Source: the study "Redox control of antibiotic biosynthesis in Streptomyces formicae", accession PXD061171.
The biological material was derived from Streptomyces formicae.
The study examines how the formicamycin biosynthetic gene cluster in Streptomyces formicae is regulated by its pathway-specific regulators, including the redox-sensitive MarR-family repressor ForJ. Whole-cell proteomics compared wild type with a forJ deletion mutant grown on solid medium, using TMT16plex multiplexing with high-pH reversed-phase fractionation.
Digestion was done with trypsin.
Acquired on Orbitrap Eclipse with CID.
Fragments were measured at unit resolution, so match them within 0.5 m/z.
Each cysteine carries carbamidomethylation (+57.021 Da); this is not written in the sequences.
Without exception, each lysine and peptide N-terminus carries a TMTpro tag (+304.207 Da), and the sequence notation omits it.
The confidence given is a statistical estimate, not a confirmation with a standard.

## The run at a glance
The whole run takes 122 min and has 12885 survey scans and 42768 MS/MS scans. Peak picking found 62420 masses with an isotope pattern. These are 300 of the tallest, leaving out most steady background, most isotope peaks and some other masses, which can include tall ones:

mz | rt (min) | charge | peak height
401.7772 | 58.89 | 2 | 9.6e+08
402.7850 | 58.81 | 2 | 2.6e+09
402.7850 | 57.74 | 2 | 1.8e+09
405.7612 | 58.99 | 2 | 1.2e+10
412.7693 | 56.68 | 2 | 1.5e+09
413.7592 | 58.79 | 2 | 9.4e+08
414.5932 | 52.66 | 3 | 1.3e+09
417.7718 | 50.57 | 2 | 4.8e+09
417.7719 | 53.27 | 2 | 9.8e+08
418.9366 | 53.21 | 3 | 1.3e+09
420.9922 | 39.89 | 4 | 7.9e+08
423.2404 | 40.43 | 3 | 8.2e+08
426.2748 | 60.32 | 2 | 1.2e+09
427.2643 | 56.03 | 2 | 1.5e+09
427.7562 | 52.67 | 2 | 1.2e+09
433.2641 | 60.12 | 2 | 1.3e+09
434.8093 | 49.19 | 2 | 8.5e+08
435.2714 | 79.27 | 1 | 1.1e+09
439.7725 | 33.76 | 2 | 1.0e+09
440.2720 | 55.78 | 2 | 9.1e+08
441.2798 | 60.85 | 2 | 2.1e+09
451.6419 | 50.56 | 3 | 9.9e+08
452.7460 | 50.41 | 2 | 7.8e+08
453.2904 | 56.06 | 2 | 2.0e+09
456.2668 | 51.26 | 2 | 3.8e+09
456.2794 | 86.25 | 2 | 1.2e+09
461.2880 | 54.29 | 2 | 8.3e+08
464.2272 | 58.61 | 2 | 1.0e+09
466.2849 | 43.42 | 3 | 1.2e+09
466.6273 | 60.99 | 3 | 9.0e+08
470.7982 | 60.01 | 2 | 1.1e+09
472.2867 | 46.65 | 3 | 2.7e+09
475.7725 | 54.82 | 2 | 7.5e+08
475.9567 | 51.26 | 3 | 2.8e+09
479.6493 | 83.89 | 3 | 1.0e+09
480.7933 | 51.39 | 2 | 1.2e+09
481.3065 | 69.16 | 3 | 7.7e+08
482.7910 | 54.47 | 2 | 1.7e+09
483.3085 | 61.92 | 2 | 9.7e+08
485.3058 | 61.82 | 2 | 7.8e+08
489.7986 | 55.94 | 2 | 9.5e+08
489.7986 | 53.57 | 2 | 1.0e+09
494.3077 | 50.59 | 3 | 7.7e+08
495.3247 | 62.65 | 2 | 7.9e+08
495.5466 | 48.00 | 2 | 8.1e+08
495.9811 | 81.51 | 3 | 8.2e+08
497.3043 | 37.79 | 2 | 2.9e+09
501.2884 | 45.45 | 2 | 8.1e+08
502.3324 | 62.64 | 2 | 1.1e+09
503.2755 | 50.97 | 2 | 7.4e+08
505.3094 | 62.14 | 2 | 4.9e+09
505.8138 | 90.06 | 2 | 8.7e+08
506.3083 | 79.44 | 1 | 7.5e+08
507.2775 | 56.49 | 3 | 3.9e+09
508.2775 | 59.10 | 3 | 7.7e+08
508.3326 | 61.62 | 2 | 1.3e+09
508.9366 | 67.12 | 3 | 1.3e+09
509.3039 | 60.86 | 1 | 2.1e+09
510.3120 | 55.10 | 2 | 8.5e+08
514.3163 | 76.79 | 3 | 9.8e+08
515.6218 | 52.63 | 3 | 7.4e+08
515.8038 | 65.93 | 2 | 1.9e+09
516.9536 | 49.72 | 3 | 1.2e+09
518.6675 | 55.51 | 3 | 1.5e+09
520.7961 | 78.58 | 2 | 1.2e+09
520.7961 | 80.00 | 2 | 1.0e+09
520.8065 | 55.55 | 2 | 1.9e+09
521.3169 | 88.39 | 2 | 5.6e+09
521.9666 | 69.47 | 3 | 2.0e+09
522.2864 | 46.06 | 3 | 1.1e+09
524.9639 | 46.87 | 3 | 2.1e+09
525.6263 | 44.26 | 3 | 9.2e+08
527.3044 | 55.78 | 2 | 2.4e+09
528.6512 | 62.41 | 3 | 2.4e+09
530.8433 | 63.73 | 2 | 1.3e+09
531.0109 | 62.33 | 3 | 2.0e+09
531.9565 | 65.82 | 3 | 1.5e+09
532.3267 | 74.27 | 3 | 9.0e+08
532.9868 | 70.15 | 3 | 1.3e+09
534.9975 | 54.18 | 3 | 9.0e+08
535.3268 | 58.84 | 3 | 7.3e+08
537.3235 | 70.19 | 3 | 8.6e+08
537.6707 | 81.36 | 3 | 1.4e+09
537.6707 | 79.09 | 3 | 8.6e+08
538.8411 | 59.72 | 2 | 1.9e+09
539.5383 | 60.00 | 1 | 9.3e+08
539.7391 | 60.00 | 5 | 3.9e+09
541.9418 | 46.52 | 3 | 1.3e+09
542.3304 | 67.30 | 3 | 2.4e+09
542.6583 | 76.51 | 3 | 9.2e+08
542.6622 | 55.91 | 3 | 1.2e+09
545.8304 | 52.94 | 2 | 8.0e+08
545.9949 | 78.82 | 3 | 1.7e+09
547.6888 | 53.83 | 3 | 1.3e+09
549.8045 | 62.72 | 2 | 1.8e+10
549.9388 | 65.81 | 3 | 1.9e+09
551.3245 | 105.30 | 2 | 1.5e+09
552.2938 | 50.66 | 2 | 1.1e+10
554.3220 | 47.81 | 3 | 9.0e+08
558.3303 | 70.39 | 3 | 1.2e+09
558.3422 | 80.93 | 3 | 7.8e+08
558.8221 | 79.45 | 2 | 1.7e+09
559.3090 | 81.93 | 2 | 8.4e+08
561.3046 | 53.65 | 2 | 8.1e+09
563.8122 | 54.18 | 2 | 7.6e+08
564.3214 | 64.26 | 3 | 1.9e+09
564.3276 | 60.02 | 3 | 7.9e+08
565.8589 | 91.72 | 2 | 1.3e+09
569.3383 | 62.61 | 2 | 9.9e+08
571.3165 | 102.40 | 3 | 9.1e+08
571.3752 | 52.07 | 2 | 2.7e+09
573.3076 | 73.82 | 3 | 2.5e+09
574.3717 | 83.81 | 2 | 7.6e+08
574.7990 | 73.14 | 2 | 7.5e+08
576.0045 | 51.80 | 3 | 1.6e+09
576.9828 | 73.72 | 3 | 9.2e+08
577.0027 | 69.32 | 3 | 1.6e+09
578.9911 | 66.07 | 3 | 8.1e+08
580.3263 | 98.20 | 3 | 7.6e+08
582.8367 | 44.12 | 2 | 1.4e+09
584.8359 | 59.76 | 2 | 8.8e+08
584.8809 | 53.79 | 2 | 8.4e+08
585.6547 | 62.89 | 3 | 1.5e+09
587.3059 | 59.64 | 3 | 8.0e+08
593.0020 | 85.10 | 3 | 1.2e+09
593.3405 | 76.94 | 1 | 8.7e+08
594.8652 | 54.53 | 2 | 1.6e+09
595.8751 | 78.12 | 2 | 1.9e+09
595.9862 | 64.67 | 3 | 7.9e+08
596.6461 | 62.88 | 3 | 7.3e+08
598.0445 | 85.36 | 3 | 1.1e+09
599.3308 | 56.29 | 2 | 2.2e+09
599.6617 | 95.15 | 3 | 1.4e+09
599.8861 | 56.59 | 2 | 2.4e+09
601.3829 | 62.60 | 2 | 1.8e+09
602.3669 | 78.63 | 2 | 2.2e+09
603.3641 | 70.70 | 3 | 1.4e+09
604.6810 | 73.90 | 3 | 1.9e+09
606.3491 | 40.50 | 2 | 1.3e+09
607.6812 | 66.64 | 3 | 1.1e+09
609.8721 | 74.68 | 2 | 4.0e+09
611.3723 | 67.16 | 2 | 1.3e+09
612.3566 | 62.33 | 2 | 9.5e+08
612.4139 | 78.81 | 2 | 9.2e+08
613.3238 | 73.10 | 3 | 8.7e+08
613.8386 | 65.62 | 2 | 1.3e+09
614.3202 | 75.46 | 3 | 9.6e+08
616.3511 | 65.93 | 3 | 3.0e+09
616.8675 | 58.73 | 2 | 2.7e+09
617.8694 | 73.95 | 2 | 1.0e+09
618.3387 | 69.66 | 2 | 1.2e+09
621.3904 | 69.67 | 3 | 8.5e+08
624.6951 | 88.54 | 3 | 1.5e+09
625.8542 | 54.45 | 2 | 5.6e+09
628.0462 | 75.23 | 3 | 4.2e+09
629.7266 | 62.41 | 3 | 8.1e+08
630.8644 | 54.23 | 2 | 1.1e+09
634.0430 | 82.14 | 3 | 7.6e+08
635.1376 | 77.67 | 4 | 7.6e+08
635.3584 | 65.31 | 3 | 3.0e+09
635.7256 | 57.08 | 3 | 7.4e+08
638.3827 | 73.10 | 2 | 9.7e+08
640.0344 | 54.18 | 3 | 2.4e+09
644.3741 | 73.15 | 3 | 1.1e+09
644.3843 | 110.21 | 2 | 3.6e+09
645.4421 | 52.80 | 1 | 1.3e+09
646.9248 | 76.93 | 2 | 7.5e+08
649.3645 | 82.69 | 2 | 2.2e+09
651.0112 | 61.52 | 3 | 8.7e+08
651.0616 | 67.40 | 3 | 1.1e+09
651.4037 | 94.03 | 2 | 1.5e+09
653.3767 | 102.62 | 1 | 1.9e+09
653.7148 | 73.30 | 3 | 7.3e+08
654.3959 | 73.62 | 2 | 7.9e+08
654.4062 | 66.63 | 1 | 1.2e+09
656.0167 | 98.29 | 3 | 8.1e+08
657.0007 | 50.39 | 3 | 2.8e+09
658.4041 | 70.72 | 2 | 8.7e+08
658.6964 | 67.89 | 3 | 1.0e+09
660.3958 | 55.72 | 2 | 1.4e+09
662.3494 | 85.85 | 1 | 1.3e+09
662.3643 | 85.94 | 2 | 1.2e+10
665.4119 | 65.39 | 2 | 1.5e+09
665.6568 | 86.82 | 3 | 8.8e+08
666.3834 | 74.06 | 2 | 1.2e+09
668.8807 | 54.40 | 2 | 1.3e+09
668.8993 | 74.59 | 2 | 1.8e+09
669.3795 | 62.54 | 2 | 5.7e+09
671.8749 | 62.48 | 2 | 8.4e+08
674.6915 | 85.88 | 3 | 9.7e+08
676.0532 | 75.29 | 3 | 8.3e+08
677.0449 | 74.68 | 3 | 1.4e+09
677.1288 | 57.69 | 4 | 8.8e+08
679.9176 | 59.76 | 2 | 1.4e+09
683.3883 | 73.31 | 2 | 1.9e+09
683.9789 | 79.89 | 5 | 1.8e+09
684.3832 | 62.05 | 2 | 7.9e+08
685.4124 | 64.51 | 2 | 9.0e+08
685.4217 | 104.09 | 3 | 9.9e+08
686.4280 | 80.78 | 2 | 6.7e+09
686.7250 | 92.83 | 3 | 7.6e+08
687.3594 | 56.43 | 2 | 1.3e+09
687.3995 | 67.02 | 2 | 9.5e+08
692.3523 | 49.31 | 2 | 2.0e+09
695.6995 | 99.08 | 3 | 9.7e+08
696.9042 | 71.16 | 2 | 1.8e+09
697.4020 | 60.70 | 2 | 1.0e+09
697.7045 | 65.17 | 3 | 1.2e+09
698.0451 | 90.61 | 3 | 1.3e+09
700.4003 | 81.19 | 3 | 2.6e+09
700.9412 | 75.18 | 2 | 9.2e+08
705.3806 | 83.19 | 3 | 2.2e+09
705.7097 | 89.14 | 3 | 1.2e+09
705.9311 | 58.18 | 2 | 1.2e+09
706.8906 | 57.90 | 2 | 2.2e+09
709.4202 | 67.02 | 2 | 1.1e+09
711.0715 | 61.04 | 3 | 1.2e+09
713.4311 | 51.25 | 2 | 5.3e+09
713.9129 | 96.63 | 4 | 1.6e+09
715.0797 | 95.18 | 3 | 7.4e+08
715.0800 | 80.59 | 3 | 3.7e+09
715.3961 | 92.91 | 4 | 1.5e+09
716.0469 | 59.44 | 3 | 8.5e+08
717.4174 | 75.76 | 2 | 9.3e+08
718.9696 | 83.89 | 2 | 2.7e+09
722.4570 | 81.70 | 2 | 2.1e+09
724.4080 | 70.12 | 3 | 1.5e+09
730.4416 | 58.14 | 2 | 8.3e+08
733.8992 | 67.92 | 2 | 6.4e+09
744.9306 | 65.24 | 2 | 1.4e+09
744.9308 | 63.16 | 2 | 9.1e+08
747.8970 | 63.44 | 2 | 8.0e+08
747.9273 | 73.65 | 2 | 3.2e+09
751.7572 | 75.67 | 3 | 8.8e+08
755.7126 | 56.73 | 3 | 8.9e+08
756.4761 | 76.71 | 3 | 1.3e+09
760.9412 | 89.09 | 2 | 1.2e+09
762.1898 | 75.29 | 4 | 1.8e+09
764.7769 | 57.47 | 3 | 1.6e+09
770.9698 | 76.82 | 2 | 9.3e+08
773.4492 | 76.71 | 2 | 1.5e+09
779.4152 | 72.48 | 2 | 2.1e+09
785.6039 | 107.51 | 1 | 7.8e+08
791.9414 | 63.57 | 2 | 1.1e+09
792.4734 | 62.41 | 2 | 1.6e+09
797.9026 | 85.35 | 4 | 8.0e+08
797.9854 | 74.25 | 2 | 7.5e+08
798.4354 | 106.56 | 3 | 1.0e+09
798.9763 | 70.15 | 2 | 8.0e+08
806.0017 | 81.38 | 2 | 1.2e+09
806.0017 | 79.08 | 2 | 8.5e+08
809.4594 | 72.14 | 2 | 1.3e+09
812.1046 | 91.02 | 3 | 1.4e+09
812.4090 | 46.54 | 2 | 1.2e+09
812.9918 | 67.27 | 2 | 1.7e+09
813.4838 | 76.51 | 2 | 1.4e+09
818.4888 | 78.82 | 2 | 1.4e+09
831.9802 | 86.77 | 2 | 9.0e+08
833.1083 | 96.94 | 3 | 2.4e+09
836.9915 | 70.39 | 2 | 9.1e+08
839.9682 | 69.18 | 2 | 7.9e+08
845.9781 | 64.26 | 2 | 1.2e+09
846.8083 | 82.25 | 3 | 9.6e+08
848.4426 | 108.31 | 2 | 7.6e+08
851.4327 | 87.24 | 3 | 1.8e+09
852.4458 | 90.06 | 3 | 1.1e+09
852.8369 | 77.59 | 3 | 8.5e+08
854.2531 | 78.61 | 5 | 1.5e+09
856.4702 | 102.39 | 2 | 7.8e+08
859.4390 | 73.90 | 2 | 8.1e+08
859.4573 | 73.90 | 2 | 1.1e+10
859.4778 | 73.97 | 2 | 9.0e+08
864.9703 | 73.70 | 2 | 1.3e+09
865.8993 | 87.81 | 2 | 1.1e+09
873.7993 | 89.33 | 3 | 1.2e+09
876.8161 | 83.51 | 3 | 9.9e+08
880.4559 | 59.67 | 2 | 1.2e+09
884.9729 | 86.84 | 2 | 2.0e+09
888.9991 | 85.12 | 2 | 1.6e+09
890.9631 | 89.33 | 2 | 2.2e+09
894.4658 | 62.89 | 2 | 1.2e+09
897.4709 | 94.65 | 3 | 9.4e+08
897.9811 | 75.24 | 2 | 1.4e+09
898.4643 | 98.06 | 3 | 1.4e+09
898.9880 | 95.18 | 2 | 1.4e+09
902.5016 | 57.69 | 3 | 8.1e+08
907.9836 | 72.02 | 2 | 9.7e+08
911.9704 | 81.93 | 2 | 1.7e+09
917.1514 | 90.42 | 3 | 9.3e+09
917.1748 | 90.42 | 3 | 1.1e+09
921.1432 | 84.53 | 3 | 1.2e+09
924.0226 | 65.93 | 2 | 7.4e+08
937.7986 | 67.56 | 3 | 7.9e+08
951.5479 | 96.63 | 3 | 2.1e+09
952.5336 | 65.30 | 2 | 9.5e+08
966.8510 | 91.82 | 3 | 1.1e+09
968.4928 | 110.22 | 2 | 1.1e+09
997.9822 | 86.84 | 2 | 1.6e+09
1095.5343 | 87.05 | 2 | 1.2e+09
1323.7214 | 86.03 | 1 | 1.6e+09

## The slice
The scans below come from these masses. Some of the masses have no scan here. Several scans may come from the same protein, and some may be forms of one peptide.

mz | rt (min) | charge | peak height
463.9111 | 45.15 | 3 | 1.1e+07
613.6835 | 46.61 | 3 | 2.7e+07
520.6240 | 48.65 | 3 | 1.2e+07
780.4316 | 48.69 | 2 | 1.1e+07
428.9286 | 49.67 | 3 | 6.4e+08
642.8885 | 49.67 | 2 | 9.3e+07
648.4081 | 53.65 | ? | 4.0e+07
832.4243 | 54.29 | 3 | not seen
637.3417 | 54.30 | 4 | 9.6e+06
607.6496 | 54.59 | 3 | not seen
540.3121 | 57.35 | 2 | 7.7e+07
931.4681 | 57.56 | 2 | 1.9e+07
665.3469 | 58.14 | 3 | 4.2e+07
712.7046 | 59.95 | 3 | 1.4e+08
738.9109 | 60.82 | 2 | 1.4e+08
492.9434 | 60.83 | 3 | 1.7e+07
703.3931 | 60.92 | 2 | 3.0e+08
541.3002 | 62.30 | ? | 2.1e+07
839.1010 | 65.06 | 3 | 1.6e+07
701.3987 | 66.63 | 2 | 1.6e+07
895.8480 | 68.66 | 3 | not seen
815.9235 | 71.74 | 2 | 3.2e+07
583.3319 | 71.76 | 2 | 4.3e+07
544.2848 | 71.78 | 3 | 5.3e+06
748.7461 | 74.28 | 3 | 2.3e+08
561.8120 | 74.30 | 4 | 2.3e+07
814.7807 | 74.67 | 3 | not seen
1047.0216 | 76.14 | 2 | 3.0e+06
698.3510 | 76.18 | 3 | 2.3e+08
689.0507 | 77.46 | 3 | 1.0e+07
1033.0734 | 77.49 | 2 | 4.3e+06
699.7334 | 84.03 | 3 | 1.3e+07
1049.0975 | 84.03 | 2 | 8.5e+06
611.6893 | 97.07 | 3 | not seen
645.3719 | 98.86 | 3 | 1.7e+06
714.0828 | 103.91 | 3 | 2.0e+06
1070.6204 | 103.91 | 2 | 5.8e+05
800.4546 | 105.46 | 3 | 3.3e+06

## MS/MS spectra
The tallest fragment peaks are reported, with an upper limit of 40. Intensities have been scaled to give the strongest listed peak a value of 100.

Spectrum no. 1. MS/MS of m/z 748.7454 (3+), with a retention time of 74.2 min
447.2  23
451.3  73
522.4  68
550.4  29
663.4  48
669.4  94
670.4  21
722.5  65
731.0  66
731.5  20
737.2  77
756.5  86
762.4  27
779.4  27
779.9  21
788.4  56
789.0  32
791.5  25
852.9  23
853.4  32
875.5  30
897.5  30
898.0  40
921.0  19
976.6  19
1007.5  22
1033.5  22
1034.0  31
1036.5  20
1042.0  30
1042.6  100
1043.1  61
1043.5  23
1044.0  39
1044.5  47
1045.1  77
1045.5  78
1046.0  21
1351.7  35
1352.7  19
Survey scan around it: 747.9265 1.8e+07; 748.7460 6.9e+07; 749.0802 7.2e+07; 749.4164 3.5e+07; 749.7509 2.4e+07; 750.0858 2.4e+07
Marked peaks:
* 669.4 = y_3
* 756.5 = y_4
* 451.3 = y_1
* 522.4 = y_2
* 788.4 = b_13++
* 663.4 = b_4
* 1351.7 = b_11
* 875.5 = b_6
* 897.5 = b_15++
* 762.4 = b_5
* 779.4 = b_13-H2O++
* 791.5 = y_12++
* 447.2 = y_5++
* 852.9 = b_14-H2O++
* 1007.5 = y_7
* 670.4 = y_3 13C
* 921.0 = y_15++
* 976.6 = b_7
* 1352.7 = b_11 13C
Matches:
1. VSGDVLTFNGGHSFAK, probability 99%
From: GH64 domain-containing protein (KY5_7068c, A0A291QKP8)

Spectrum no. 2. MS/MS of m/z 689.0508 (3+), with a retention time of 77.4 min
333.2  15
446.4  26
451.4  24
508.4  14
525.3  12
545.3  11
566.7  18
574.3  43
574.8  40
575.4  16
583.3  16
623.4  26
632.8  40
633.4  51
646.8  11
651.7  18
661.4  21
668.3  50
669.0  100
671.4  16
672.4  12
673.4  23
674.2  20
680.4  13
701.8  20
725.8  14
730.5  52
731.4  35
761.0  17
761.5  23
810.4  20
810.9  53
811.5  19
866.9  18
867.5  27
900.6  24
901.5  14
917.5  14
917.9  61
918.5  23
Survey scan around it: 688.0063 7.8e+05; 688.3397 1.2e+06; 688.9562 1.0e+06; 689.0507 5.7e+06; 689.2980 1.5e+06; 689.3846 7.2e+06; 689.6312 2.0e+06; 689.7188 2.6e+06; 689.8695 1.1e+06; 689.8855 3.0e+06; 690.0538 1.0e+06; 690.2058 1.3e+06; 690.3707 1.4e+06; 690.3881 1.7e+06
Marked peaks:
* 917.9 = b_16++
* 810.9 = b_14++
* 730.5 = y_8
* 668.3 = b_10++
* 632.8 = b_9++
* 446.4 = y_4
* 900.6 = y_10
* 673.4 = y_7
* 866.9 = b_15++
* 761.0 = b_13++
* 333.2 = y_3
* 901.5 = y_10 13C
* 545.3 = y_5
Matches:
1. SNQMSLTVVAGGAVITGR, probability 90%
From: Uncharacterized protein (KY5_6639c, A0A291QJF8)

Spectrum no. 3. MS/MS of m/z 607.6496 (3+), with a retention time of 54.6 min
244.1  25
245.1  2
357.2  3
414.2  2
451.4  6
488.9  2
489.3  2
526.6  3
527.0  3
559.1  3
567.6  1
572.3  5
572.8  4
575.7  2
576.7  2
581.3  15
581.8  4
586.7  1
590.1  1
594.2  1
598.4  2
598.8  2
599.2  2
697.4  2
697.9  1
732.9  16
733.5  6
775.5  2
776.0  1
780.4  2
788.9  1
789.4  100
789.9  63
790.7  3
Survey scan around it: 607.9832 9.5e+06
Marked peaks:
* 789.4 = b_13++
* 244.1 = y_2
* 732.9 = b_12++
* 357.2 = y_3
Matches:
1. WGAHAATADHAAIPQ, probability 70%
From: PF00070 family, FAD-dependent NAD(P)-disulfide oxidoreductase (KY5_7475, A0A291QM00), if the peptide is right

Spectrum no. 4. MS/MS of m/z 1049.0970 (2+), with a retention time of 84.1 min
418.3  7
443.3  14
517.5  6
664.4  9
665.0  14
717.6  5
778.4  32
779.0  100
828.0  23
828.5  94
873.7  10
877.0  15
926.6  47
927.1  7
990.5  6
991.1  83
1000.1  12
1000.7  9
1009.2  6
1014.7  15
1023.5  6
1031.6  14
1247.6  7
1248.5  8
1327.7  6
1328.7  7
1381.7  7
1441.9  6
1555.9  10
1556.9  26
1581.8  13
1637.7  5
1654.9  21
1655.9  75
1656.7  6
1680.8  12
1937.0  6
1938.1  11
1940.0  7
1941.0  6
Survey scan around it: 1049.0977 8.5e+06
Marked peaks:
* 778.4 = b_12++
* 828.0 = b_13++
* 1654.9 = b_13
* 443.3 = y_4
* 1555.9 = b_12
* 873.7 = b_5
* 664.4 = b_10++
* 418.3 = b_1
* 990.5 = b_16++
* 1327.7 = b_10
* 517.5 = b_2
* 717.6 = b_4
Matches:
1. LVTVRPGGQDIDVPVEV, probability 99%
From: Putative secreted protein (KY5_0310c, A0A291Q1F6)

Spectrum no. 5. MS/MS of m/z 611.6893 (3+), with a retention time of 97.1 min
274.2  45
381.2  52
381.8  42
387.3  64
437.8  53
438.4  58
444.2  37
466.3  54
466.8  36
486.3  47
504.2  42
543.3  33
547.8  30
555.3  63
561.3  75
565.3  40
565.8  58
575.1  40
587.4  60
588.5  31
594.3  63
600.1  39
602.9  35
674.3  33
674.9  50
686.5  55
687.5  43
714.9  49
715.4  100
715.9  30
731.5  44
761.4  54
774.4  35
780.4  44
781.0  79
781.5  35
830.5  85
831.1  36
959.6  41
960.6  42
Marked peaks:
* 830.5 = b_13++
* 387.3 = y_3
* 587.4 = y_5
* 686.5 = y_6
* 761.4 = b_4
* 674.9 = b_10++
* 486.3 = y_4
* 274.2 = y_2
* 780.4 = b_12++
* 959.6 = y_9
* 588.5 = y_5 13C
Matches:
1. AWQALGSEVTVLVR, probability 90%
From: PF00070 family, FAD-dependent NAD(P)-disulfide oxidoreductase (KY5_7475, A0A291QM00)

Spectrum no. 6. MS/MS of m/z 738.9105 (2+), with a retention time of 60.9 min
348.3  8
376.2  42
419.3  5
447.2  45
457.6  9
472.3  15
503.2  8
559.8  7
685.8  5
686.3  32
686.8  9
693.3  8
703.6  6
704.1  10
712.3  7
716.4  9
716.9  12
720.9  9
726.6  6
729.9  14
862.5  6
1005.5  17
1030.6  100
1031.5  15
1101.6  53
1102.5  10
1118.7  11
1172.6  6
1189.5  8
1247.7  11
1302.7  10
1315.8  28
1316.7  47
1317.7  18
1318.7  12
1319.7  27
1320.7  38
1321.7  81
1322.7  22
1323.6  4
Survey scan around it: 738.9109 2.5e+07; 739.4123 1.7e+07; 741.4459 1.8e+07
Marked peaks:
* 1030.6 = y_9
* 1101.6 = y_10
* 447.2 = b_2
* 376.2 = b_1
* 1005.5 = b_7
* 472.3 = y_4
* 1031.5 = y_9 13C
* 729.9 = parent-H2O++
* 1118.7 = b_8
* 1102.5 = y_10 13C
* 1302.7 = b_10
* 716.4 = b_5
* 348.3 = a_1
* 1189.5 = b_9
* 1172.6 = b_9-NH3
* 862.5 = y_7
* 419.3 = a_2
Matches:
1. AAPATCELALR, probability 99%
From: GH64 domain-containing protein (KY5_7068c, A0A291QKP8)

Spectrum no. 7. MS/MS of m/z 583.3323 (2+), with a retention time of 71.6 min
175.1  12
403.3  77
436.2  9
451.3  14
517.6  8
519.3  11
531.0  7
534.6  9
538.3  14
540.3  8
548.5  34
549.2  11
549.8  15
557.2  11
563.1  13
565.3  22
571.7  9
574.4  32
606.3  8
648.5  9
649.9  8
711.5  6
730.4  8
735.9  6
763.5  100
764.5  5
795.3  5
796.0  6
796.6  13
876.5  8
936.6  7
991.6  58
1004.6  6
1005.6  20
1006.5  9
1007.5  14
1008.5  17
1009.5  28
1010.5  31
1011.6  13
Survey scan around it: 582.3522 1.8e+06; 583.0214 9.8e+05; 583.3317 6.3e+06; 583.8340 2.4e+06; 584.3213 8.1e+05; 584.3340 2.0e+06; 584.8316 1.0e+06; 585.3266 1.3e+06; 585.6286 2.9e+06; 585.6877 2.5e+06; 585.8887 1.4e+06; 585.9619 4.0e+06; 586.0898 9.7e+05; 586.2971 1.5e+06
Marked peaks:
* 763.5 = b_4
* 403.3 = y_3
* 991.6 = b_6
* 574.4 = parent-H2O++
* 175.1 = y_1
* 648.5 = b_3
* 436.2 = b_1
* 876.5 = b_5
* 730.4 = y_6
* 764.5 = b_4 13C
Matches:
1. MIVDLDR, probability 95%
From: PF00070 family, FAD-dependent NAD(P)-disulfide oxidoreductase (KY5_7475, A0A291QM00)

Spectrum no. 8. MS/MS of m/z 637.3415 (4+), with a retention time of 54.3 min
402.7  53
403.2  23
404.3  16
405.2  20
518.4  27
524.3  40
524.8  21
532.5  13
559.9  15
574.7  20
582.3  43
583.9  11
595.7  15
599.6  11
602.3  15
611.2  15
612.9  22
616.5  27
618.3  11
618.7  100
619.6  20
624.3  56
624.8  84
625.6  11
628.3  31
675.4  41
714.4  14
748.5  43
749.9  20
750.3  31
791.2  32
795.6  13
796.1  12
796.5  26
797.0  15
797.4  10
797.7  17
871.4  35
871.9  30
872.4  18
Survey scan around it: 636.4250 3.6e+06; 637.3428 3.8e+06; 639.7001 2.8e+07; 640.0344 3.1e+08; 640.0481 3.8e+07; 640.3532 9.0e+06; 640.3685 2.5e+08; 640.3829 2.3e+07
Marked peaks:
* 402.7 = y_7++
* 582.3 = y_10++
* 675.4 = b_4
* 524.3 = y_9++
* 871.4 = b_14++
* 791.2 = b_20+++
* 750.3 = b_12++
* 559.9 = b_8++
* 714.4 = y_13++
* 532.5 = a_3
Matches:
1. AALDSLSRPPADQDGYRGPVR at M+1, probability 90%
From: Putative secreted protein (KY5_0310c, A0A291Q1F6)

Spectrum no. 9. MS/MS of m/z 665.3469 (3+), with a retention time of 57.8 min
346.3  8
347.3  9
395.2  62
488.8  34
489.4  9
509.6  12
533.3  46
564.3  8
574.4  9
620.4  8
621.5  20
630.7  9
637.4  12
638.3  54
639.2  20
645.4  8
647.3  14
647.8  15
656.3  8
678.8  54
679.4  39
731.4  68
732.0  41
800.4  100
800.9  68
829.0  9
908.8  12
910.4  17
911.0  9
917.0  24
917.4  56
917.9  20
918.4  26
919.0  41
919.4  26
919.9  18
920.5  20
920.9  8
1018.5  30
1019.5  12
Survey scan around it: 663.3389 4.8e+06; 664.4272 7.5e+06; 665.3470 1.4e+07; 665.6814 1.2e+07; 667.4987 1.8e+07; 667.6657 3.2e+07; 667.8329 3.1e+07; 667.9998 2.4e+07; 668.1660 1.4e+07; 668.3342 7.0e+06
Marked peaks:
* 800.4 = b_12++
* 731.4 = y_13++
* 395.2 = y_3
* 638.3 = y_5
* 678.8 = b_10++
* 533.3 = b_2
* 488.8 = b_6++
* 1018.5 = y_9
* 639.2 = y_5 13C
* 621.5 = b_9++
* 910.4 = b_14++
* 1019.5 = y_9 13C
* 509.6 = y_9++
* 829.0 = b_13++
Matches:
1. LDSLSRPPADQDGYR, probability 99%
From: Putative secreted protein (KY5_0310c, A0A291Q1F6)

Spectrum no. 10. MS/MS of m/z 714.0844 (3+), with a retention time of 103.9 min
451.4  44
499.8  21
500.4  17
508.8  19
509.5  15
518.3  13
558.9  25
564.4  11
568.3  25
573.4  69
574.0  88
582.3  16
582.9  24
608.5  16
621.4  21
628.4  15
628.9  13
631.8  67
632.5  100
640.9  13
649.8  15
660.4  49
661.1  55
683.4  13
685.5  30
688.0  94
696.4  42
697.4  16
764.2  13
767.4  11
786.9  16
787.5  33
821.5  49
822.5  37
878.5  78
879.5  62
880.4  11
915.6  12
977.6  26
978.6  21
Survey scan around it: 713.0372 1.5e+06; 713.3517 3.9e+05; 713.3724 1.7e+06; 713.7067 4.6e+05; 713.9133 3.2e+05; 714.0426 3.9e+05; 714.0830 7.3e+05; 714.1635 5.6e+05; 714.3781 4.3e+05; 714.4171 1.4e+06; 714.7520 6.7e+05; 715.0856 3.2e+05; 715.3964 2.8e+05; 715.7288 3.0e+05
Marked peaks:
* 878.5 = y_9
* 631.8 = b_9++
* 660.4 = b_10++
* 821.5 = y_8
* 787.5 = b_13++
* 977.6 = y_10
* 568.3 = y_5
* 628.4 = b_3-H2O
* 915.6 = b_6
Matches:
1. EVLLGVTFVGPGVGELIH, probability 90%
From: PF00070 family, FAD-dependent NAD(P)-disulfide oxidoreductase (KY5_7475, A0A291QM00)

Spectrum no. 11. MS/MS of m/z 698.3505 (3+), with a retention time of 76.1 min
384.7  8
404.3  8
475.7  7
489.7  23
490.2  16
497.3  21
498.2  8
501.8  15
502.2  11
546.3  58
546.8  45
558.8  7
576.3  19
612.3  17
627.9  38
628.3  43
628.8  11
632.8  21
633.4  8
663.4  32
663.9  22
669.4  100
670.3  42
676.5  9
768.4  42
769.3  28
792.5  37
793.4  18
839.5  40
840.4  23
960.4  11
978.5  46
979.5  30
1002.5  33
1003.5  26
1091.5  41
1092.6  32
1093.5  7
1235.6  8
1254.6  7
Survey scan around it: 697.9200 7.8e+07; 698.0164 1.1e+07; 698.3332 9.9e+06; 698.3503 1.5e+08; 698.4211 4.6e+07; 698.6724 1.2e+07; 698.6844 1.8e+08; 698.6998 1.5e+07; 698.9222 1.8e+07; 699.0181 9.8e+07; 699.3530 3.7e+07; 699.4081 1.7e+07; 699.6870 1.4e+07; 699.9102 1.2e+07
Marked peaks:
* 669.4 = y_6
* 978.5 = b_6
* 628.3 = b_8++
* 768.4 = y_7
* 670.3 = y_6 13C
* 1091.5 = b_7
* 839.5 = y_8
* 792.5 = b_5
* 1002.5 = y_9
* 663.4 = b_9++
* 1092.6 = b_7 13C
* 979.5 = b_6 13C
* 1003.5 = y_9 13C
* 840.4 = y_8 13C
* 489.7 = b_6++
* 497.3 = y_4
* 793.4 = b_5 13C
* 612.3 = y_5
* 501.8 = y_9++
* 960.4 = b_15++ or b_6-H2O
* 384.7 = y_7++
* 404.3 = b_1
* 498.2 = y_4 13C
* 558.8 = y_10++
* 1254.6 = b_8
Matches:
1. VEGSDWLYAVGDANHR, probability 99%
From: PF00070 family, FAD-dependent NAD(P)-disulfide oxidoreductase (KY5_7475, A0A291QM00)

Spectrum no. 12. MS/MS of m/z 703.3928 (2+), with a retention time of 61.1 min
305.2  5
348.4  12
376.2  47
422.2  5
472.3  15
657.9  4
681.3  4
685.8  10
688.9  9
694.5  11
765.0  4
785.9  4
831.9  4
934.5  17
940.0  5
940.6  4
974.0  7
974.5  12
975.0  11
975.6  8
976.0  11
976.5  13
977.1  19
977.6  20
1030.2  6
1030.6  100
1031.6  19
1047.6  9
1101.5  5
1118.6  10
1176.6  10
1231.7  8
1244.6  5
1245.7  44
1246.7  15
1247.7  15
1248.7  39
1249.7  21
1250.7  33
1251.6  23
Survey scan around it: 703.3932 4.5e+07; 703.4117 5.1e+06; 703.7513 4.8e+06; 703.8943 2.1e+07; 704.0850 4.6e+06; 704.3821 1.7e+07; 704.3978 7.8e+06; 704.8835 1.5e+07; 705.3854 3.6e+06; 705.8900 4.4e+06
Compared with scan 6, the neutral mass is about 71.04 Da lighter. The peaks in common include that scan's b_1, y_4 and y_9. Shifted by that mass: scan 6's b_7 to 934.5 (b_6 here), b_8 to 1047.6 (b_7 here), b_9 to 1118.6 (b_8 here), b_10 to 1231.7 (b_9 here).
Marked peaks:
* 1030.6 = y_9
* 376.2 = b_1
* 1031.6 = y_9 13C
* 934.5 = b_6
* 472.3 = y_4
* 348.4 = a_1
* 694.5 = parent-H2O++
* 1118.6 = b_8
* 1047.6 = b_7
* 1231.7 = b_9
* 1101.5 = b_8-NH3
Matches:
1. APATCELALR, probability 99%
From: GH64 domain-containing protein (KY5_7068c, A0A291QKP8)

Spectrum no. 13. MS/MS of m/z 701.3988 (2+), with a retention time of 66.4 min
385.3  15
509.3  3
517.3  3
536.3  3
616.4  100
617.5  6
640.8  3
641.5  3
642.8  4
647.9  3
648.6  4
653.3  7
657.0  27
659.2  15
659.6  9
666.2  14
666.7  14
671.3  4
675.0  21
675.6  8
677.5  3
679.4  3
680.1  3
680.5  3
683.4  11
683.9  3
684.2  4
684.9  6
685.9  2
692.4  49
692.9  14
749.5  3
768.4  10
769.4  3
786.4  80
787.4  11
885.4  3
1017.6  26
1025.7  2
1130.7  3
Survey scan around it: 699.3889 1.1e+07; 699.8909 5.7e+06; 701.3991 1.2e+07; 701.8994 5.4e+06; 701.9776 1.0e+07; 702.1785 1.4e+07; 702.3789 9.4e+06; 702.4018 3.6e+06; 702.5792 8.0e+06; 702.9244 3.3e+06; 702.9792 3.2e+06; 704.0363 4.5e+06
Marked peaks:
* 616.4 = b_3
* 786.4 = y_8
* 692.4 = parent-H2O++
* 787.4 = y_8 13C
* 768.4 = y_8-H2O
* 617.5 = b_3 13C
* 671.3 = y_7-H2O
* 517.3 = b_2
* 885.4 = y_9
* 1025.7 = b_7
Matches:
1. VIVPPNTEGTA, probability 65%
From: Putative secreted protein (KY5_0310c, A0A291Q1F6), if the peptide is right

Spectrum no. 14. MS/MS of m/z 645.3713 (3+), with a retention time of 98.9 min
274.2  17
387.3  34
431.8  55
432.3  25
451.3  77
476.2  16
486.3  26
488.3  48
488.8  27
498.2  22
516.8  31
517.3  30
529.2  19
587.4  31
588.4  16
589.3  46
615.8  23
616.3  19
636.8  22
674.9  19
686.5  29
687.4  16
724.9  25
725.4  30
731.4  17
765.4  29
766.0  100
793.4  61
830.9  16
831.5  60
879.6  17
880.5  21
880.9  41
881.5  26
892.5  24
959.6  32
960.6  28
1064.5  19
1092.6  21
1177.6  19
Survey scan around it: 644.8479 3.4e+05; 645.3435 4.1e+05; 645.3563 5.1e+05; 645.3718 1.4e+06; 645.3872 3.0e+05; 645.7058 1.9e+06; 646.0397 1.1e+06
Compared with scan 5, this peptide measures about 101.05 Da heavier. Recurring here: that scan's y_2, y_3, y_4, y_5, y_6 and y_9. Shifted by that mass, divided by the ion's charge: that scan's b_12++ to 830.9 (b_13++ here), b_13++ to 880.9 (b_14++ here).
Marked peaks:
* 431.8 = b_5++
* 488.3 = b_6++
* 880.9 = b_14++
* 387.3 = y_3
* 959.6 = y_9
* 587.4 = y_5
* 516.8 = b_7++
* 765.4 = y_14++ or b_12-H2O++
* 686.5 = y_6
* 486.3 = y_4
* 724.9 = b_11++
* 615.8 = b_9-H2O++
* 636.8 = y_12++
* 274.2 = y_2
* 687.4 = y_6 13C
* 830.9 = b_13++
* 588.4 = y_5 13C
Matches:
1. TAWQALGSEVTVLVR, probability 99%
From: PF00070 family, FAD-dependent NAD(P)-disulfide oxidoreductase (KY5_7475, A0A291QM00)

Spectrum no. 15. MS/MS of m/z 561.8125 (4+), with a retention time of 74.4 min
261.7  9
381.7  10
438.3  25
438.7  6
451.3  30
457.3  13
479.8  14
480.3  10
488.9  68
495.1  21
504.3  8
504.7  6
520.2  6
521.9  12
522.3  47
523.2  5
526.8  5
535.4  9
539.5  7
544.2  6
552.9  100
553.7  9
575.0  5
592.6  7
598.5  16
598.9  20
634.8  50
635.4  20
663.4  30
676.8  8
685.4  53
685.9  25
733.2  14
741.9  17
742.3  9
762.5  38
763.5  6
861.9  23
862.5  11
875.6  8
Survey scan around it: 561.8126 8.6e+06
Same neutral mass as scan 1, in a different charge state and at about the same time. Shared peaks include scan 1's b_4, b_5, y_1 and y_2.
Marked peaks:
* 685.4 = y_10++
* 634.8 = y_9++
* 522.3 = y_2
* 762.5 = b_5
* 663.4 = b_4
* 451.3 = y_1
* 861.9 = b_14++
* 495.1 = y_11+++
* 741.9 = y_11++
* 457.3 = y_10+++
* 261.7 = y_2++
* 763.5 = b_5 13C
* 523.2 = y_2 13C
Matches:
1. VSGDVLTFNGGHSFAK, probability 90%
From: GH64 domain-containing protein (KY5_7068c, A0A291QKP8)

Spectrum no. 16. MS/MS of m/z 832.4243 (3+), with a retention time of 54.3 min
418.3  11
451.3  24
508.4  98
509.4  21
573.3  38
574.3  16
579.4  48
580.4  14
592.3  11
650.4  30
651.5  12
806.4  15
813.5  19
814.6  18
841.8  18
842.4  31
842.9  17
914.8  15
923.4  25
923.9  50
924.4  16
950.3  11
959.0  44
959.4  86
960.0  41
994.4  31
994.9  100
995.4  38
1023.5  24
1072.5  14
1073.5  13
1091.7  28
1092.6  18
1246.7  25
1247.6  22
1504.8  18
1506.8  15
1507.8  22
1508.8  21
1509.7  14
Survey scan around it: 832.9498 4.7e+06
Marked peaks:
* 994.9 = b_18++
* 508.4 = y_2
* 959.4 = b_17++
* 579.4 = y_3
* 842.4 = b_15++
* 650.4 = y_4
* 923.4 = b_16++
* 1023.5 = b_19++
* 451.3 = y_1
* 509.4 = y_2 13C
* 813.5 = y_5
* 806.4 = b_14++
* 580.4 = y_3 13C
* 651.5 = y_4 13C
Matches:
1. GPGTSGQTSGQYDAAYAAGK, probability 90%
From: DUF3566 domain-containing protein (KY5_4069, A0A291QC69)

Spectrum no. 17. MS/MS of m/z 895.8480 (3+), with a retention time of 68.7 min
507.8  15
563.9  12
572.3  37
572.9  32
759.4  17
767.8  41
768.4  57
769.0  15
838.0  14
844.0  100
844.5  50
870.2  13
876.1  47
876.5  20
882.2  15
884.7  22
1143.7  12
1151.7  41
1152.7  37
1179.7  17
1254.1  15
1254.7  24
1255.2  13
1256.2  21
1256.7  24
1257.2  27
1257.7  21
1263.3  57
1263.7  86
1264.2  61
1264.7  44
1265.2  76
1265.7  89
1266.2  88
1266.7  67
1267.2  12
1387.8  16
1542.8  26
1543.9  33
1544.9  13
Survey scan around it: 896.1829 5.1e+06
Marked peaks:
* 1263.7 = b_5-NH3
* 767.8 = y_10++
* 1151.7 = b_4
* 1152.7 = b_4 13C
* 572.3 = y_7++
* 1542.8 = b_7
* 1256.7 = b_13++
* 1179.7 = b_11++
* 1387.8 = y_9-H2O
* 507.8 = y_6++
* 838.0 = b_13+++
* 1143.7 = y_7
Matches:
1. WLKDEFDEKPRPGR, probability 90%
From: Putative secreted protein (KY5_0310c, A0A291Q1F6)

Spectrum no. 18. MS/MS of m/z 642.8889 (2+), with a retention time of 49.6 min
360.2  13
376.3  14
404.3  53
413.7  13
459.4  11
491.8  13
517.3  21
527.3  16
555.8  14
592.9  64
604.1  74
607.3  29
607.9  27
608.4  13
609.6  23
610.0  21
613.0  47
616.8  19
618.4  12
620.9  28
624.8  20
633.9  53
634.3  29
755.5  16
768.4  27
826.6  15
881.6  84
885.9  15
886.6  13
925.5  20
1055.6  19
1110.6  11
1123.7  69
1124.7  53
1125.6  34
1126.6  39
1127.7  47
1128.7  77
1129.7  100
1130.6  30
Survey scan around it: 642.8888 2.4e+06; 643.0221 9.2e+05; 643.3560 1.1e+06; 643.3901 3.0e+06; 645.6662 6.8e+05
Marked peaks:
* 881.6 = y_9
* 404.3 = b_1
* 633.9 = parent-H2O++
* 768.4 = y_8
* 517.3 = b_2
* 925.5 = b_6
* 527.3 = b_8++
* 755.5 = b_4
* 826.6 = b_5
* 376.3 = a_1
* 555.8 = b_9++
* 413.7 = b_5++
* 360.2 = y_4
* 491.8 = b_7++
* 618.4 = b_3
* 1110.6 = b_9
* 459.4 = y_5
Matches:
1. VLTHAVGAGR, probability 99%
From: Putative secreted protein (KY5_0310c, A0A291Q1F6)

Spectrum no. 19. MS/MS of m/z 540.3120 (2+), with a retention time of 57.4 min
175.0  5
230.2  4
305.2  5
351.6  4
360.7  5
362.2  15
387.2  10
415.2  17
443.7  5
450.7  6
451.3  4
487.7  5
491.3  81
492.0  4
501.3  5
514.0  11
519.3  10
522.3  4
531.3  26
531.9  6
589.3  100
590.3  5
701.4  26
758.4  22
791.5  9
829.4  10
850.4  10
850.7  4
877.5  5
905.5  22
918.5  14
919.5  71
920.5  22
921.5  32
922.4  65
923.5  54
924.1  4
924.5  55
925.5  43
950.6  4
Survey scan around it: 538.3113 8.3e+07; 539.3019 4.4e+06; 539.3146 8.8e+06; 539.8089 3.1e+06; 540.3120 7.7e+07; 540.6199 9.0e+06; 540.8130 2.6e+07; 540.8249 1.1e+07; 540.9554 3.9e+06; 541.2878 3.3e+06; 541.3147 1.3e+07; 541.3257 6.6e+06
Marked peaks:
* 589.3 = y_5
* 491.3 = b_2
* 531.3 = parent-H2O++
* 701.4 = b_4
* 758.4 = b_5
* 905.5 = b_6
* 362.2 = b_1
* 175.0 = y_1
* 590.3 = y_5 13C
* 877.5 = a_6
* 305.2 = y_2-NH3
Matches:
1. GEPIGFR, probability 99%
From: UPF0301 protein KY5_3105c (KY5_3105c, A0A291Q9H2)

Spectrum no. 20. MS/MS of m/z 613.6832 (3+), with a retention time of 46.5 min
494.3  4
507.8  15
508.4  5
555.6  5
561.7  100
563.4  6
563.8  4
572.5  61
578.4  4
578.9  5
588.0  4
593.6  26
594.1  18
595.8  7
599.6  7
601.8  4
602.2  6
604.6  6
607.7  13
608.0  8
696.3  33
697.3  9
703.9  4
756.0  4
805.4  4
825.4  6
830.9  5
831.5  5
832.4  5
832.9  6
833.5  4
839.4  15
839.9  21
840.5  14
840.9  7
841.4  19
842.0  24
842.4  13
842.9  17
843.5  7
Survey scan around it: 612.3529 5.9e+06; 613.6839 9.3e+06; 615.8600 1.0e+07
Compared with scan 17, the neutral mass is about 846.49 Da lighter. Recurring here: scan 17's y_6++ and y_7++. Shifted by that mass: that scan's b_7 to 696.3 (b_3 here).
Marked peaks:
* 572.5 = y_7++
* 696.3 = b_3
* 507.8 = y_6++
* 607.7 = parent-H2O+++
* 697.3 = b_3 13C
* 825.4 = b_4
Matches:
1. EFDEKPRPGR, probability 55%
From: Putative secreted protein (KY5_0310c, A0A291Q1F6), if the peptide is right

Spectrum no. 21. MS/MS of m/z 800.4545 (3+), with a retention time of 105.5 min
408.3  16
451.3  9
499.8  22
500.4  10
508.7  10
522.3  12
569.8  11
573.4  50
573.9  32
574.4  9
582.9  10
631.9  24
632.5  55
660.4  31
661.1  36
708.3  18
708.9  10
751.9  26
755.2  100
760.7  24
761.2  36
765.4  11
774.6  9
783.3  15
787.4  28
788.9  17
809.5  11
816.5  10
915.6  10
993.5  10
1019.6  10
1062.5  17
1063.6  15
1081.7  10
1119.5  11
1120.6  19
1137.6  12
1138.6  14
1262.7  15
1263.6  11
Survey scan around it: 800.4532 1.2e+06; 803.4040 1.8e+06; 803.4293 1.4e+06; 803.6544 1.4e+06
Relative to scan 10, the neutral mass is about 259.11 Da heavier. Recurring here: that scan's b_6, b_10++ and b_13++. Moved by the same mass: scan 10's y_9 to 1137.6 (y_12 here).
Marked peaks:
* 660.4 = b_10++
* 787.4 = b_13++
* 1262.7 = b_9
* 1137.6 = y_12
* 809.5 = y_8-H2O
* 1263.6 = b_9 13C
* 569.8 = y_12++
* 993.5 = b_17++
* 708.9 = b_11++
* 816.5 = b_5
* 915.6 = b_6
Matches:
1. EVLLGVTFVGPGVGELIHSAT, probability 60%
From: PF00070 family, FAD-dependent NAD(P)-disulfide oxidoreductase (KY5_7475, A0A291QM00), if the peptide is right

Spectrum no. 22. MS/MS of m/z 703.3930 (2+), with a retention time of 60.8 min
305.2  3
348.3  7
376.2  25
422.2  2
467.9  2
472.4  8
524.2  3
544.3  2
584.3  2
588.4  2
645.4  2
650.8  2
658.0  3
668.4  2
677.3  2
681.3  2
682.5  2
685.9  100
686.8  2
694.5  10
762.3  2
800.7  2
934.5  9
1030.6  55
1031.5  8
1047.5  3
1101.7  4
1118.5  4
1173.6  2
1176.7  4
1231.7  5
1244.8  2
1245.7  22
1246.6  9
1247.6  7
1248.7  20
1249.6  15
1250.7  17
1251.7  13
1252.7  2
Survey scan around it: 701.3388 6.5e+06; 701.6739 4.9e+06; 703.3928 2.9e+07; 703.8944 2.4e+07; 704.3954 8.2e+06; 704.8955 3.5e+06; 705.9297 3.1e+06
The same precursor as scan 12 and at about the same time. Recurring here: that scan's b_1, b_6, b_7, b_8, b_9, y_4 and y_9.
Marked peaks:
* 1030.6 = y_9
* 376.2 = b_1
* 694.5 = parent-H2O++
* 934.5 = b_6
* 1031.5 = y_9 13C
* 472.4 = y_4
* 348.3 = a_1
* 1231.7 = b_9
* 1118.5 = b_8
* 1047.5 = b_7
* 544.3 = b_3
* 645.4 = b_4
Matches:
1. APATCELALR, probability 99%
From: GH64 domain-containing protein (KY5_7068c, A0A291QKP8)

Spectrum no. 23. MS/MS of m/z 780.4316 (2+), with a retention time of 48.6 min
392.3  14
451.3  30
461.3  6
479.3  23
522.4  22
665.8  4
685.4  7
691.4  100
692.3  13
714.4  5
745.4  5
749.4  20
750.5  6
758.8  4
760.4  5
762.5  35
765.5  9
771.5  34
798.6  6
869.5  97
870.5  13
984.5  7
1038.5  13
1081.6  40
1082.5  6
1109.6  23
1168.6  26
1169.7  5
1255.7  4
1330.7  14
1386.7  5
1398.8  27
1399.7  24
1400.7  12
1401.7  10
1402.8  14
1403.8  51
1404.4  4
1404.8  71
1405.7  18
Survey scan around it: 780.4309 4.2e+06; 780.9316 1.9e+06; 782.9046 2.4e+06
Marked peaks:
* 691.4 = b_4
* 869.5 = y_5
* 1081.6 = y_7
* 771.5 = parent-H2O++
* 451.3 = a_2 or y_1
* 1168.6 = y_8
* 1109.6 = b_8
* 479.3 = b_2
* 522.4 = y_2
* 392.3 = b_1
* 870.5 = y_5 13C
* 692.3 = b_4 13C
* 1038.5 = b_7
* 765.5 = y_4-NH3
* 685.4 = y_3
* 984.5 = y_6
* 461.3 = b_2-H2O
* 1082.5 = y_7 13C
* 760.4 = b_5-H2O
* 1169.7 = y_8 13C
Matches:
1. SSPDSPYAK, probability 99%
From: Putative secreted protein (KY5_1800c, A0A291Q5K5)

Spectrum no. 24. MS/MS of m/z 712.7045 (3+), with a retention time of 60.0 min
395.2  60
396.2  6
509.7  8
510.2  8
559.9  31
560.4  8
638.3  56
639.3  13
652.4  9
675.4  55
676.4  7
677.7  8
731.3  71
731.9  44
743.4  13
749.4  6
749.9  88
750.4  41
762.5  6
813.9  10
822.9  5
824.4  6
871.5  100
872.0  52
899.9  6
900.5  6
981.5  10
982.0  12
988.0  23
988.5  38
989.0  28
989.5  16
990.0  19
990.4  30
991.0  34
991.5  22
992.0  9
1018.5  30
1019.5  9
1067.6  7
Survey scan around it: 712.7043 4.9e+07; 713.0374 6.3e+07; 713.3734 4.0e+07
Compared with scan 9, the neutral mass is about 142.07 Da heavier. Shared peaks include scan 9's y_3, y_5, y_9, y_9++ and y_13++. Shifted by that mass, divided by the ion's charge: scan 9's b_2 to 675.4 (b_4 here), b_6++ to 559.9 (b_8++ here), b_10++ to 749.9 (b_12++ here), b_12++ to 871.5 (b_14++ here), b_13++ to 899.9 (b_15++ here).
Marked peaks:
* 871.5 = b_14++
* 749.9 = b_12++
* 731.3 = y_13++
* 395.2 = y_3
* 638.3 = y_5
* 675.4 = b_4
* 559.9 = b_8++
* 1018.5 = y_9
* 639.3 = y_5 13C
* 982.0 = b_16++
* 813.9 = b_13++
* 1019.5 = y_9 13C
* 510.2 = y_4
* 509.7 = y_9++
* 560.4 = b_3
* 676.4 = b_4 13C
* 396.2 = y_3 13C
* 824.4 = y_7
* 762.5 = b_5
* 899.9 = b_15++
Matches:
1. AALDSLSRPPADQDGYR, probability 99%
From: Putative secreted protein (KY5_0310c, A0A291Q1F6)

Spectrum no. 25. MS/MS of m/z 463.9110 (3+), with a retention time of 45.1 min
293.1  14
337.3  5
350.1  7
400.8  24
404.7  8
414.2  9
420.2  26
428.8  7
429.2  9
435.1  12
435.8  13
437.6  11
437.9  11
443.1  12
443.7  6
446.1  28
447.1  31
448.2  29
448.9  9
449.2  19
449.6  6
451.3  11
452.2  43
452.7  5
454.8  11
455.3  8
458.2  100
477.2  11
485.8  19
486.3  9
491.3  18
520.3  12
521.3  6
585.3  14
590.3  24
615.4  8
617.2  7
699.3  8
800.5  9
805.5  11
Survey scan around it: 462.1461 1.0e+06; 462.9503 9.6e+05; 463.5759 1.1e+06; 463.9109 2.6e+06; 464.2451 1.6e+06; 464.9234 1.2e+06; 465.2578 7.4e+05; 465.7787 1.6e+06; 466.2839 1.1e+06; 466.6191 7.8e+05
Marked peaks:
* 458.2 = parent-H2O+++
* 448.2 = y_3
* 420.2 = b_1
* 400.8 = y_6++
* 590.3 = b_3
* 485.8 = y_8++
* 491.3 = b_2
* 585.3 = y_4
* 293.1 = y_4++
* 805.5 = b_5
* 800.5 = y_6
* 699.3 = y_5
* 350.1 = y_5++
* 337.3 = b_4-H2O++
Matches:
1. DAVTNHWSR, probability 99%
From: GH64 domain-containing protein (KY5_7068c, A0A291QKP8)

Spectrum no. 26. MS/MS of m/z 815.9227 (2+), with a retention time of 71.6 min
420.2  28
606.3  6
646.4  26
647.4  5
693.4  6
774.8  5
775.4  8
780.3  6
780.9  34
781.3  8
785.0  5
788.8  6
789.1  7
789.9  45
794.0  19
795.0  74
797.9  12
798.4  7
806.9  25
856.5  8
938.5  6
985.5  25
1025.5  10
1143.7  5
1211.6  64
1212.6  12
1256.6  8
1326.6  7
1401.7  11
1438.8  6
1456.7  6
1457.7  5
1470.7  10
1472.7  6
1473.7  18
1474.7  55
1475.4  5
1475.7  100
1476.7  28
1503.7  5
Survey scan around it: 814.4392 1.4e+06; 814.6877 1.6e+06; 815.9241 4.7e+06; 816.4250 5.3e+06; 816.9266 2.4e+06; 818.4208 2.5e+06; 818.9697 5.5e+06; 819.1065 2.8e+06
Marked peaks:
* 1211.6 = y_10
* 420.2 = b_1
* 646.4 = y_6
* 985.5 = b_5
* 806.9 = parent-H2O++
* 1212.6 = y_10 13C
* 1025.5 = y_9
* 775.4 = y_7
* 1256.6 = b_8
* 856.5 = b_4
* 938.5 = y_8
* 606.3 = b_2
* 693.4 = b_3
* 1438.8 = b_10-H2O
* 1456.7 = b_10
* 1457.7 = b_10 13C
* 1143.7 = b_7
* 647.4 = y_6 13C
Matches:
1. DWSYEGTLTVR, probability 99%
From: Beta-glucosidase (KY5_1020c, A0A291Q3E8)

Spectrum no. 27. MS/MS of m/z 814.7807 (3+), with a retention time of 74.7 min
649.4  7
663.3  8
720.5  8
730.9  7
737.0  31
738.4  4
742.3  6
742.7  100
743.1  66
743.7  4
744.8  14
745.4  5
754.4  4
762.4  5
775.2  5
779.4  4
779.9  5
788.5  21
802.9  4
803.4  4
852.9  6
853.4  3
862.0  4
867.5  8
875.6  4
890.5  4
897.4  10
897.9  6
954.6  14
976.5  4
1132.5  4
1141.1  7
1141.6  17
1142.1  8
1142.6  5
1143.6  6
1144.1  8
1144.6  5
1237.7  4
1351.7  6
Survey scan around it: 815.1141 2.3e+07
Relative to scan 15, the neutral mass is about 198.10 Da heavier. Recurring here: that scan's b_4, b_5 and b_14++. Moved by the same mass: scan 15's y_1 to 649.4 (y_3 here), y_2 to 720.5 (y_4 here).
Marked peaks:
* 742.7 = b_16+++
* 788.5 = b_13++
* 744.8 = b_12++
* 954.6 = y_6
* 897.4 = b_15++
* 663.3 = b_4
* 720.5 = y_4
* 867.5 = y_5
* 649.4 = y_3
* 1351.7 = b_11
* 852.9 = b_14-H2O++
* 762.4 = b_5
* 1237.7 = b_9
* 890.5 = y_14++
* 862.0 = b_14++
* 875.6 = b_6
Matches:
1. VSGDVLTFNGGHSFAKPT, probability 99%
From: GH64 domain-containing protein (KY5_7068c, A0A291QKP8)

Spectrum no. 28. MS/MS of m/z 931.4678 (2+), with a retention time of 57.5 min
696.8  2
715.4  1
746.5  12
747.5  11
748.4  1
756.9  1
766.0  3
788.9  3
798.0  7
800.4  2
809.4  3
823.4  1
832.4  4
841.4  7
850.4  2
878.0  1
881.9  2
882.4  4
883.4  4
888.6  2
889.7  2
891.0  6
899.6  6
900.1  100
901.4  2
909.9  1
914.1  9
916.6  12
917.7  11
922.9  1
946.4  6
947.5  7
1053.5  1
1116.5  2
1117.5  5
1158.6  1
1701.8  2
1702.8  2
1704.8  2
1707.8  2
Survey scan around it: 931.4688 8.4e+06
Marked peaks:
* 916.6 = b_6
* 746.5 = b_4
* 899.6 = b_6-NH3
* 946.4 = y_9
* 1116.5 = y_11
* 888.6 = a_6
Matches:
1. ARVDGLPGSSM(ox)TTSY, probability 55%
From: Putative secreted protein (KY5_0310c, A0A291Q1F6), if the peptide is right

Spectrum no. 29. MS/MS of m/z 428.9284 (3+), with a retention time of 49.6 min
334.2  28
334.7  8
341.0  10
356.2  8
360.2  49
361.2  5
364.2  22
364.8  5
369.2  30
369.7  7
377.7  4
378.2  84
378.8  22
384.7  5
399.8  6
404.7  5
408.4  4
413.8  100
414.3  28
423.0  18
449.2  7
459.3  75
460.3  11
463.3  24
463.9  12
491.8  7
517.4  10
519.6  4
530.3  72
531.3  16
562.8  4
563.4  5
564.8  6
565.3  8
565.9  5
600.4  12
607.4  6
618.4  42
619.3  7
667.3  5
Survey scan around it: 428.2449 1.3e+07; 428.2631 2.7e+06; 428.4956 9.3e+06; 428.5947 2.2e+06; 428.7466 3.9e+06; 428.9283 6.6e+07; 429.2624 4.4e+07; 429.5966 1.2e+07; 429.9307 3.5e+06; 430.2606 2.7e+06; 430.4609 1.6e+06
The same neutral mass as scan 18, in a different charge state and at about the same time. The peaks in common include that scan's b_2, b_3, b_5++, b_7++, y_4 and y_5.
Marked peaks:
* 413.8 = b_5++
* 378.2 = b_4++
* 459.3 = y_5
* 530.3 = y_6
* 360.2 = y_4
* 618.4 = b_3
* 334.2 = y_7++
* 463.3 = b_6++
* 423.0 = parent-H2O+++
* 531.3 = y_6 13C
* 600.4 = b_3-H2O
* 460.3 = y_5 13C
* 517.4 = b_2
* 491.8 = b_7++
* 619.3 = b_3 13C
* 384.7 = y_8++
* 361.2 = y_4 13C
* 667.3 = y_7
Matches:
1. VLTHAVGAGR, probability 99%
From: Putative secreted protein (KY5_0310c, A0A291Q1F6)

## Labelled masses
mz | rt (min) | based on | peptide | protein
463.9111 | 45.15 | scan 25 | DAVTNHWSR | GH64 domain-containing protein (A0A291QKP8)
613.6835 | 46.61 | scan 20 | EFDEKPRPGR (uncertain) | Putative secreted protein (A0A291Q1F6), if the peptide is right
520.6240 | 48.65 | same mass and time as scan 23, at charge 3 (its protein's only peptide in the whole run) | SSPDSPYAK | Putative secreted protein (A0A291Q5K5) (rests on one peptide)
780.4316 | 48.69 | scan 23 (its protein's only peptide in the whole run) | SSPDSPYAK | Putative secreted protein (A0A291Q5K5) (rests on one peptide)
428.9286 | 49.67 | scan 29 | VLTHAVGAGR | Putative secreted protein (A0A291Q1F6)
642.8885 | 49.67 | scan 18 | VLTHAVGAGR | Putative secreted protein (A0A291Q1F6)
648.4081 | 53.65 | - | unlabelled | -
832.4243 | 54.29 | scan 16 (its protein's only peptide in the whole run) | GPGTSGQTSGQYDAAYAAGK | DUF3566 domain-containing protein (A0A291QC69) (rests on one peptide)
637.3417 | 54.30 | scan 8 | AALDSLSRPPADQDGYRGPVR at M+1 | Putative secreted protein (A0A291Q1F6)
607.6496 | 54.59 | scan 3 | WGAHAATADHAAIPQ (uncertain) | PF00070 family, FAD-dependent NAD(P)-disulfide oxidoreductase (A0A291QM00), if the peptide is right
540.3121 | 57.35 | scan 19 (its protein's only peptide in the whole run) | GEPIGFR | UPF0301 protein KY5_3105c (A0A291Q9H2) (rests on one peptide)
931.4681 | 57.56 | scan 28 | ARVDGLPGSSM(ox)TTSY (uncertain) | Putative secreted protein (A0A291Q1F6), if the peptide is right
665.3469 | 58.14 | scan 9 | LDSLSRPPADQDGYR | Putative secreted protein (A0A291Q1F6)
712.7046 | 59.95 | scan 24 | AALDSLSRPPADQDGYR | Putative secreted protein (A0A291Q1F6)
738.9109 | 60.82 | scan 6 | AAPATCELALR | GH64 domain-containing protein (A0A291QKP8)
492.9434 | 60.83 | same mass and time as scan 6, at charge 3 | AAPATCELALR | GH64 domain-containing protein (A0A291QKP8)
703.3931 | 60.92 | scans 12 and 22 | APATCELALR | GH64 domain-containing protein (A0A291QKP8)
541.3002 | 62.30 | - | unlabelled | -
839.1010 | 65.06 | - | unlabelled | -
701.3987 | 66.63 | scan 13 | VIVPPNTEGTA (uncertain) | Putative secreted protein (A0A291Q1F6), if the peptide is right
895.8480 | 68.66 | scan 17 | WLKDEFDEKPRPGR | Putative secreted protein (A0A291Q1F6)
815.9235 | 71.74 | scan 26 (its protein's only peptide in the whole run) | DWSYEGTLTVR | Beta-glucosidase (A0A291Q3E8) (rests on one peptide)
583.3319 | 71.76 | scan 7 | MIVDLDR | PF00070 family, FAD-dependent NAD(P)-disulfide oxidoreductase (A0A291QM00)
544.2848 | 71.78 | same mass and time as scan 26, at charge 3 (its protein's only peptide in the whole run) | DWSYEGTLTVR | Beta-glucosidase (A0A291Q3E8) (rests on one peptide)
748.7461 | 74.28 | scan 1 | VSGDVLTFNGGHSFAK | GH64 domain-containing protein (A0A291QKP8)
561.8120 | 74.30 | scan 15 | VSGDVLTFNGGHSFAK | GH64 domain-containing protein (A0A291QKP8)
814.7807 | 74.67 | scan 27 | VSGDVLTFNGGHSFAKPT | GH64 domain-containing protein (A0A291QKP8)
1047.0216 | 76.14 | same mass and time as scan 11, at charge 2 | VEGSDWLYAVGDANHR | PF00070 family, FAD-dependent NAD(P)-disulfide oxidoreductase (A0A291QM00)
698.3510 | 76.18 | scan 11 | VEGSDWLYAVGDANHR | PF00070 family, FAD-dependent NAD(P)-disulfide oxidoreductase (A0A291QM00)
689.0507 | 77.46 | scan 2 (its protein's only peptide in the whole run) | SNQMSLTVVAGGAVITGR | Uncharacterized protein (A0A291QJF8) (rests on one peptide)
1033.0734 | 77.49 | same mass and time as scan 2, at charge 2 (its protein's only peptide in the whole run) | SNQMSLTVVAGGAVITGR | Uncharacterized protein (A0A291QJF8) (rests on one peptide)
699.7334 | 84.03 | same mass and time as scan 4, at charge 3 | LVTVRPGGQDIDVPVEV | Putative secreted protein (A0A291Q1F6)
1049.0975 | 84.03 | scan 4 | LVTVRPGGQDIDVPVEV | Putative secreted protein (A0A291Q1F6)
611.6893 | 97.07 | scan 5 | AWQALGSEVTVLVR | PF00070 family, FAD-dependent NAD(P)-disulfide oxidoreductase (A0A291QM00)
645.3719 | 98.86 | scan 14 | TAWQALGSEVTVLVR | PF00070 family, FAD-dependent NAD(P)-disulfide oxidoreductase (A0A291QM00)
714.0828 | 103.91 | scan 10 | EVLLGVTFVGPGVGELIH | PF00070 family, FAD-dependent NAD(P)-disulfide oxidoreductase (A0A291QM00)
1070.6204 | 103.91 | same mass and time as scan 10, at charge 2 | EVLLGVTFVGPGVGELIH | PF00070 family, FAD-dependent NAD(P)-disulfide oxidoreductase (A0A291QM00)
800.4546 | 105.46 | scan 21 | EVLLGVTFVGPGVGELIHSAT (uncertain) | PF00070 family, FAD-dependent NAD(P)-disulfide oxidoreductase (A0A291QM00), if the peptide is right

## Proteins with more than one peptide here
- Scans 1, 6, 12, 15, 22, 25 and 27: 5 peptides of GH64 domain-containing protein (KY5_7068c, A0A291QKP8). These scans cover residues 37-47, 288-305 and 361-369 of its 412 residues.
- Scans 4, 8, 9, 17, 18, 24 and 29: 6 peptides of Putative secreted protein (KY5_0310c, A0A291Q1F6). These scans cover residues 325-345, 495-504, 739-755 and 850-863 of its 930 residues. Scans 13, 20 and 28 may belong here too.
- Scans 5, 7, 10, 11 and 14: 5 peptides of PF00070 family, FAD-dependent NAD(P)-disulfide oxidoreductase (KY5_7475, A0A291QM00). These scans cover residues 193-207, 299-314 and 412-436 of its 474 residues. Scans 3 and 21 may belong here too.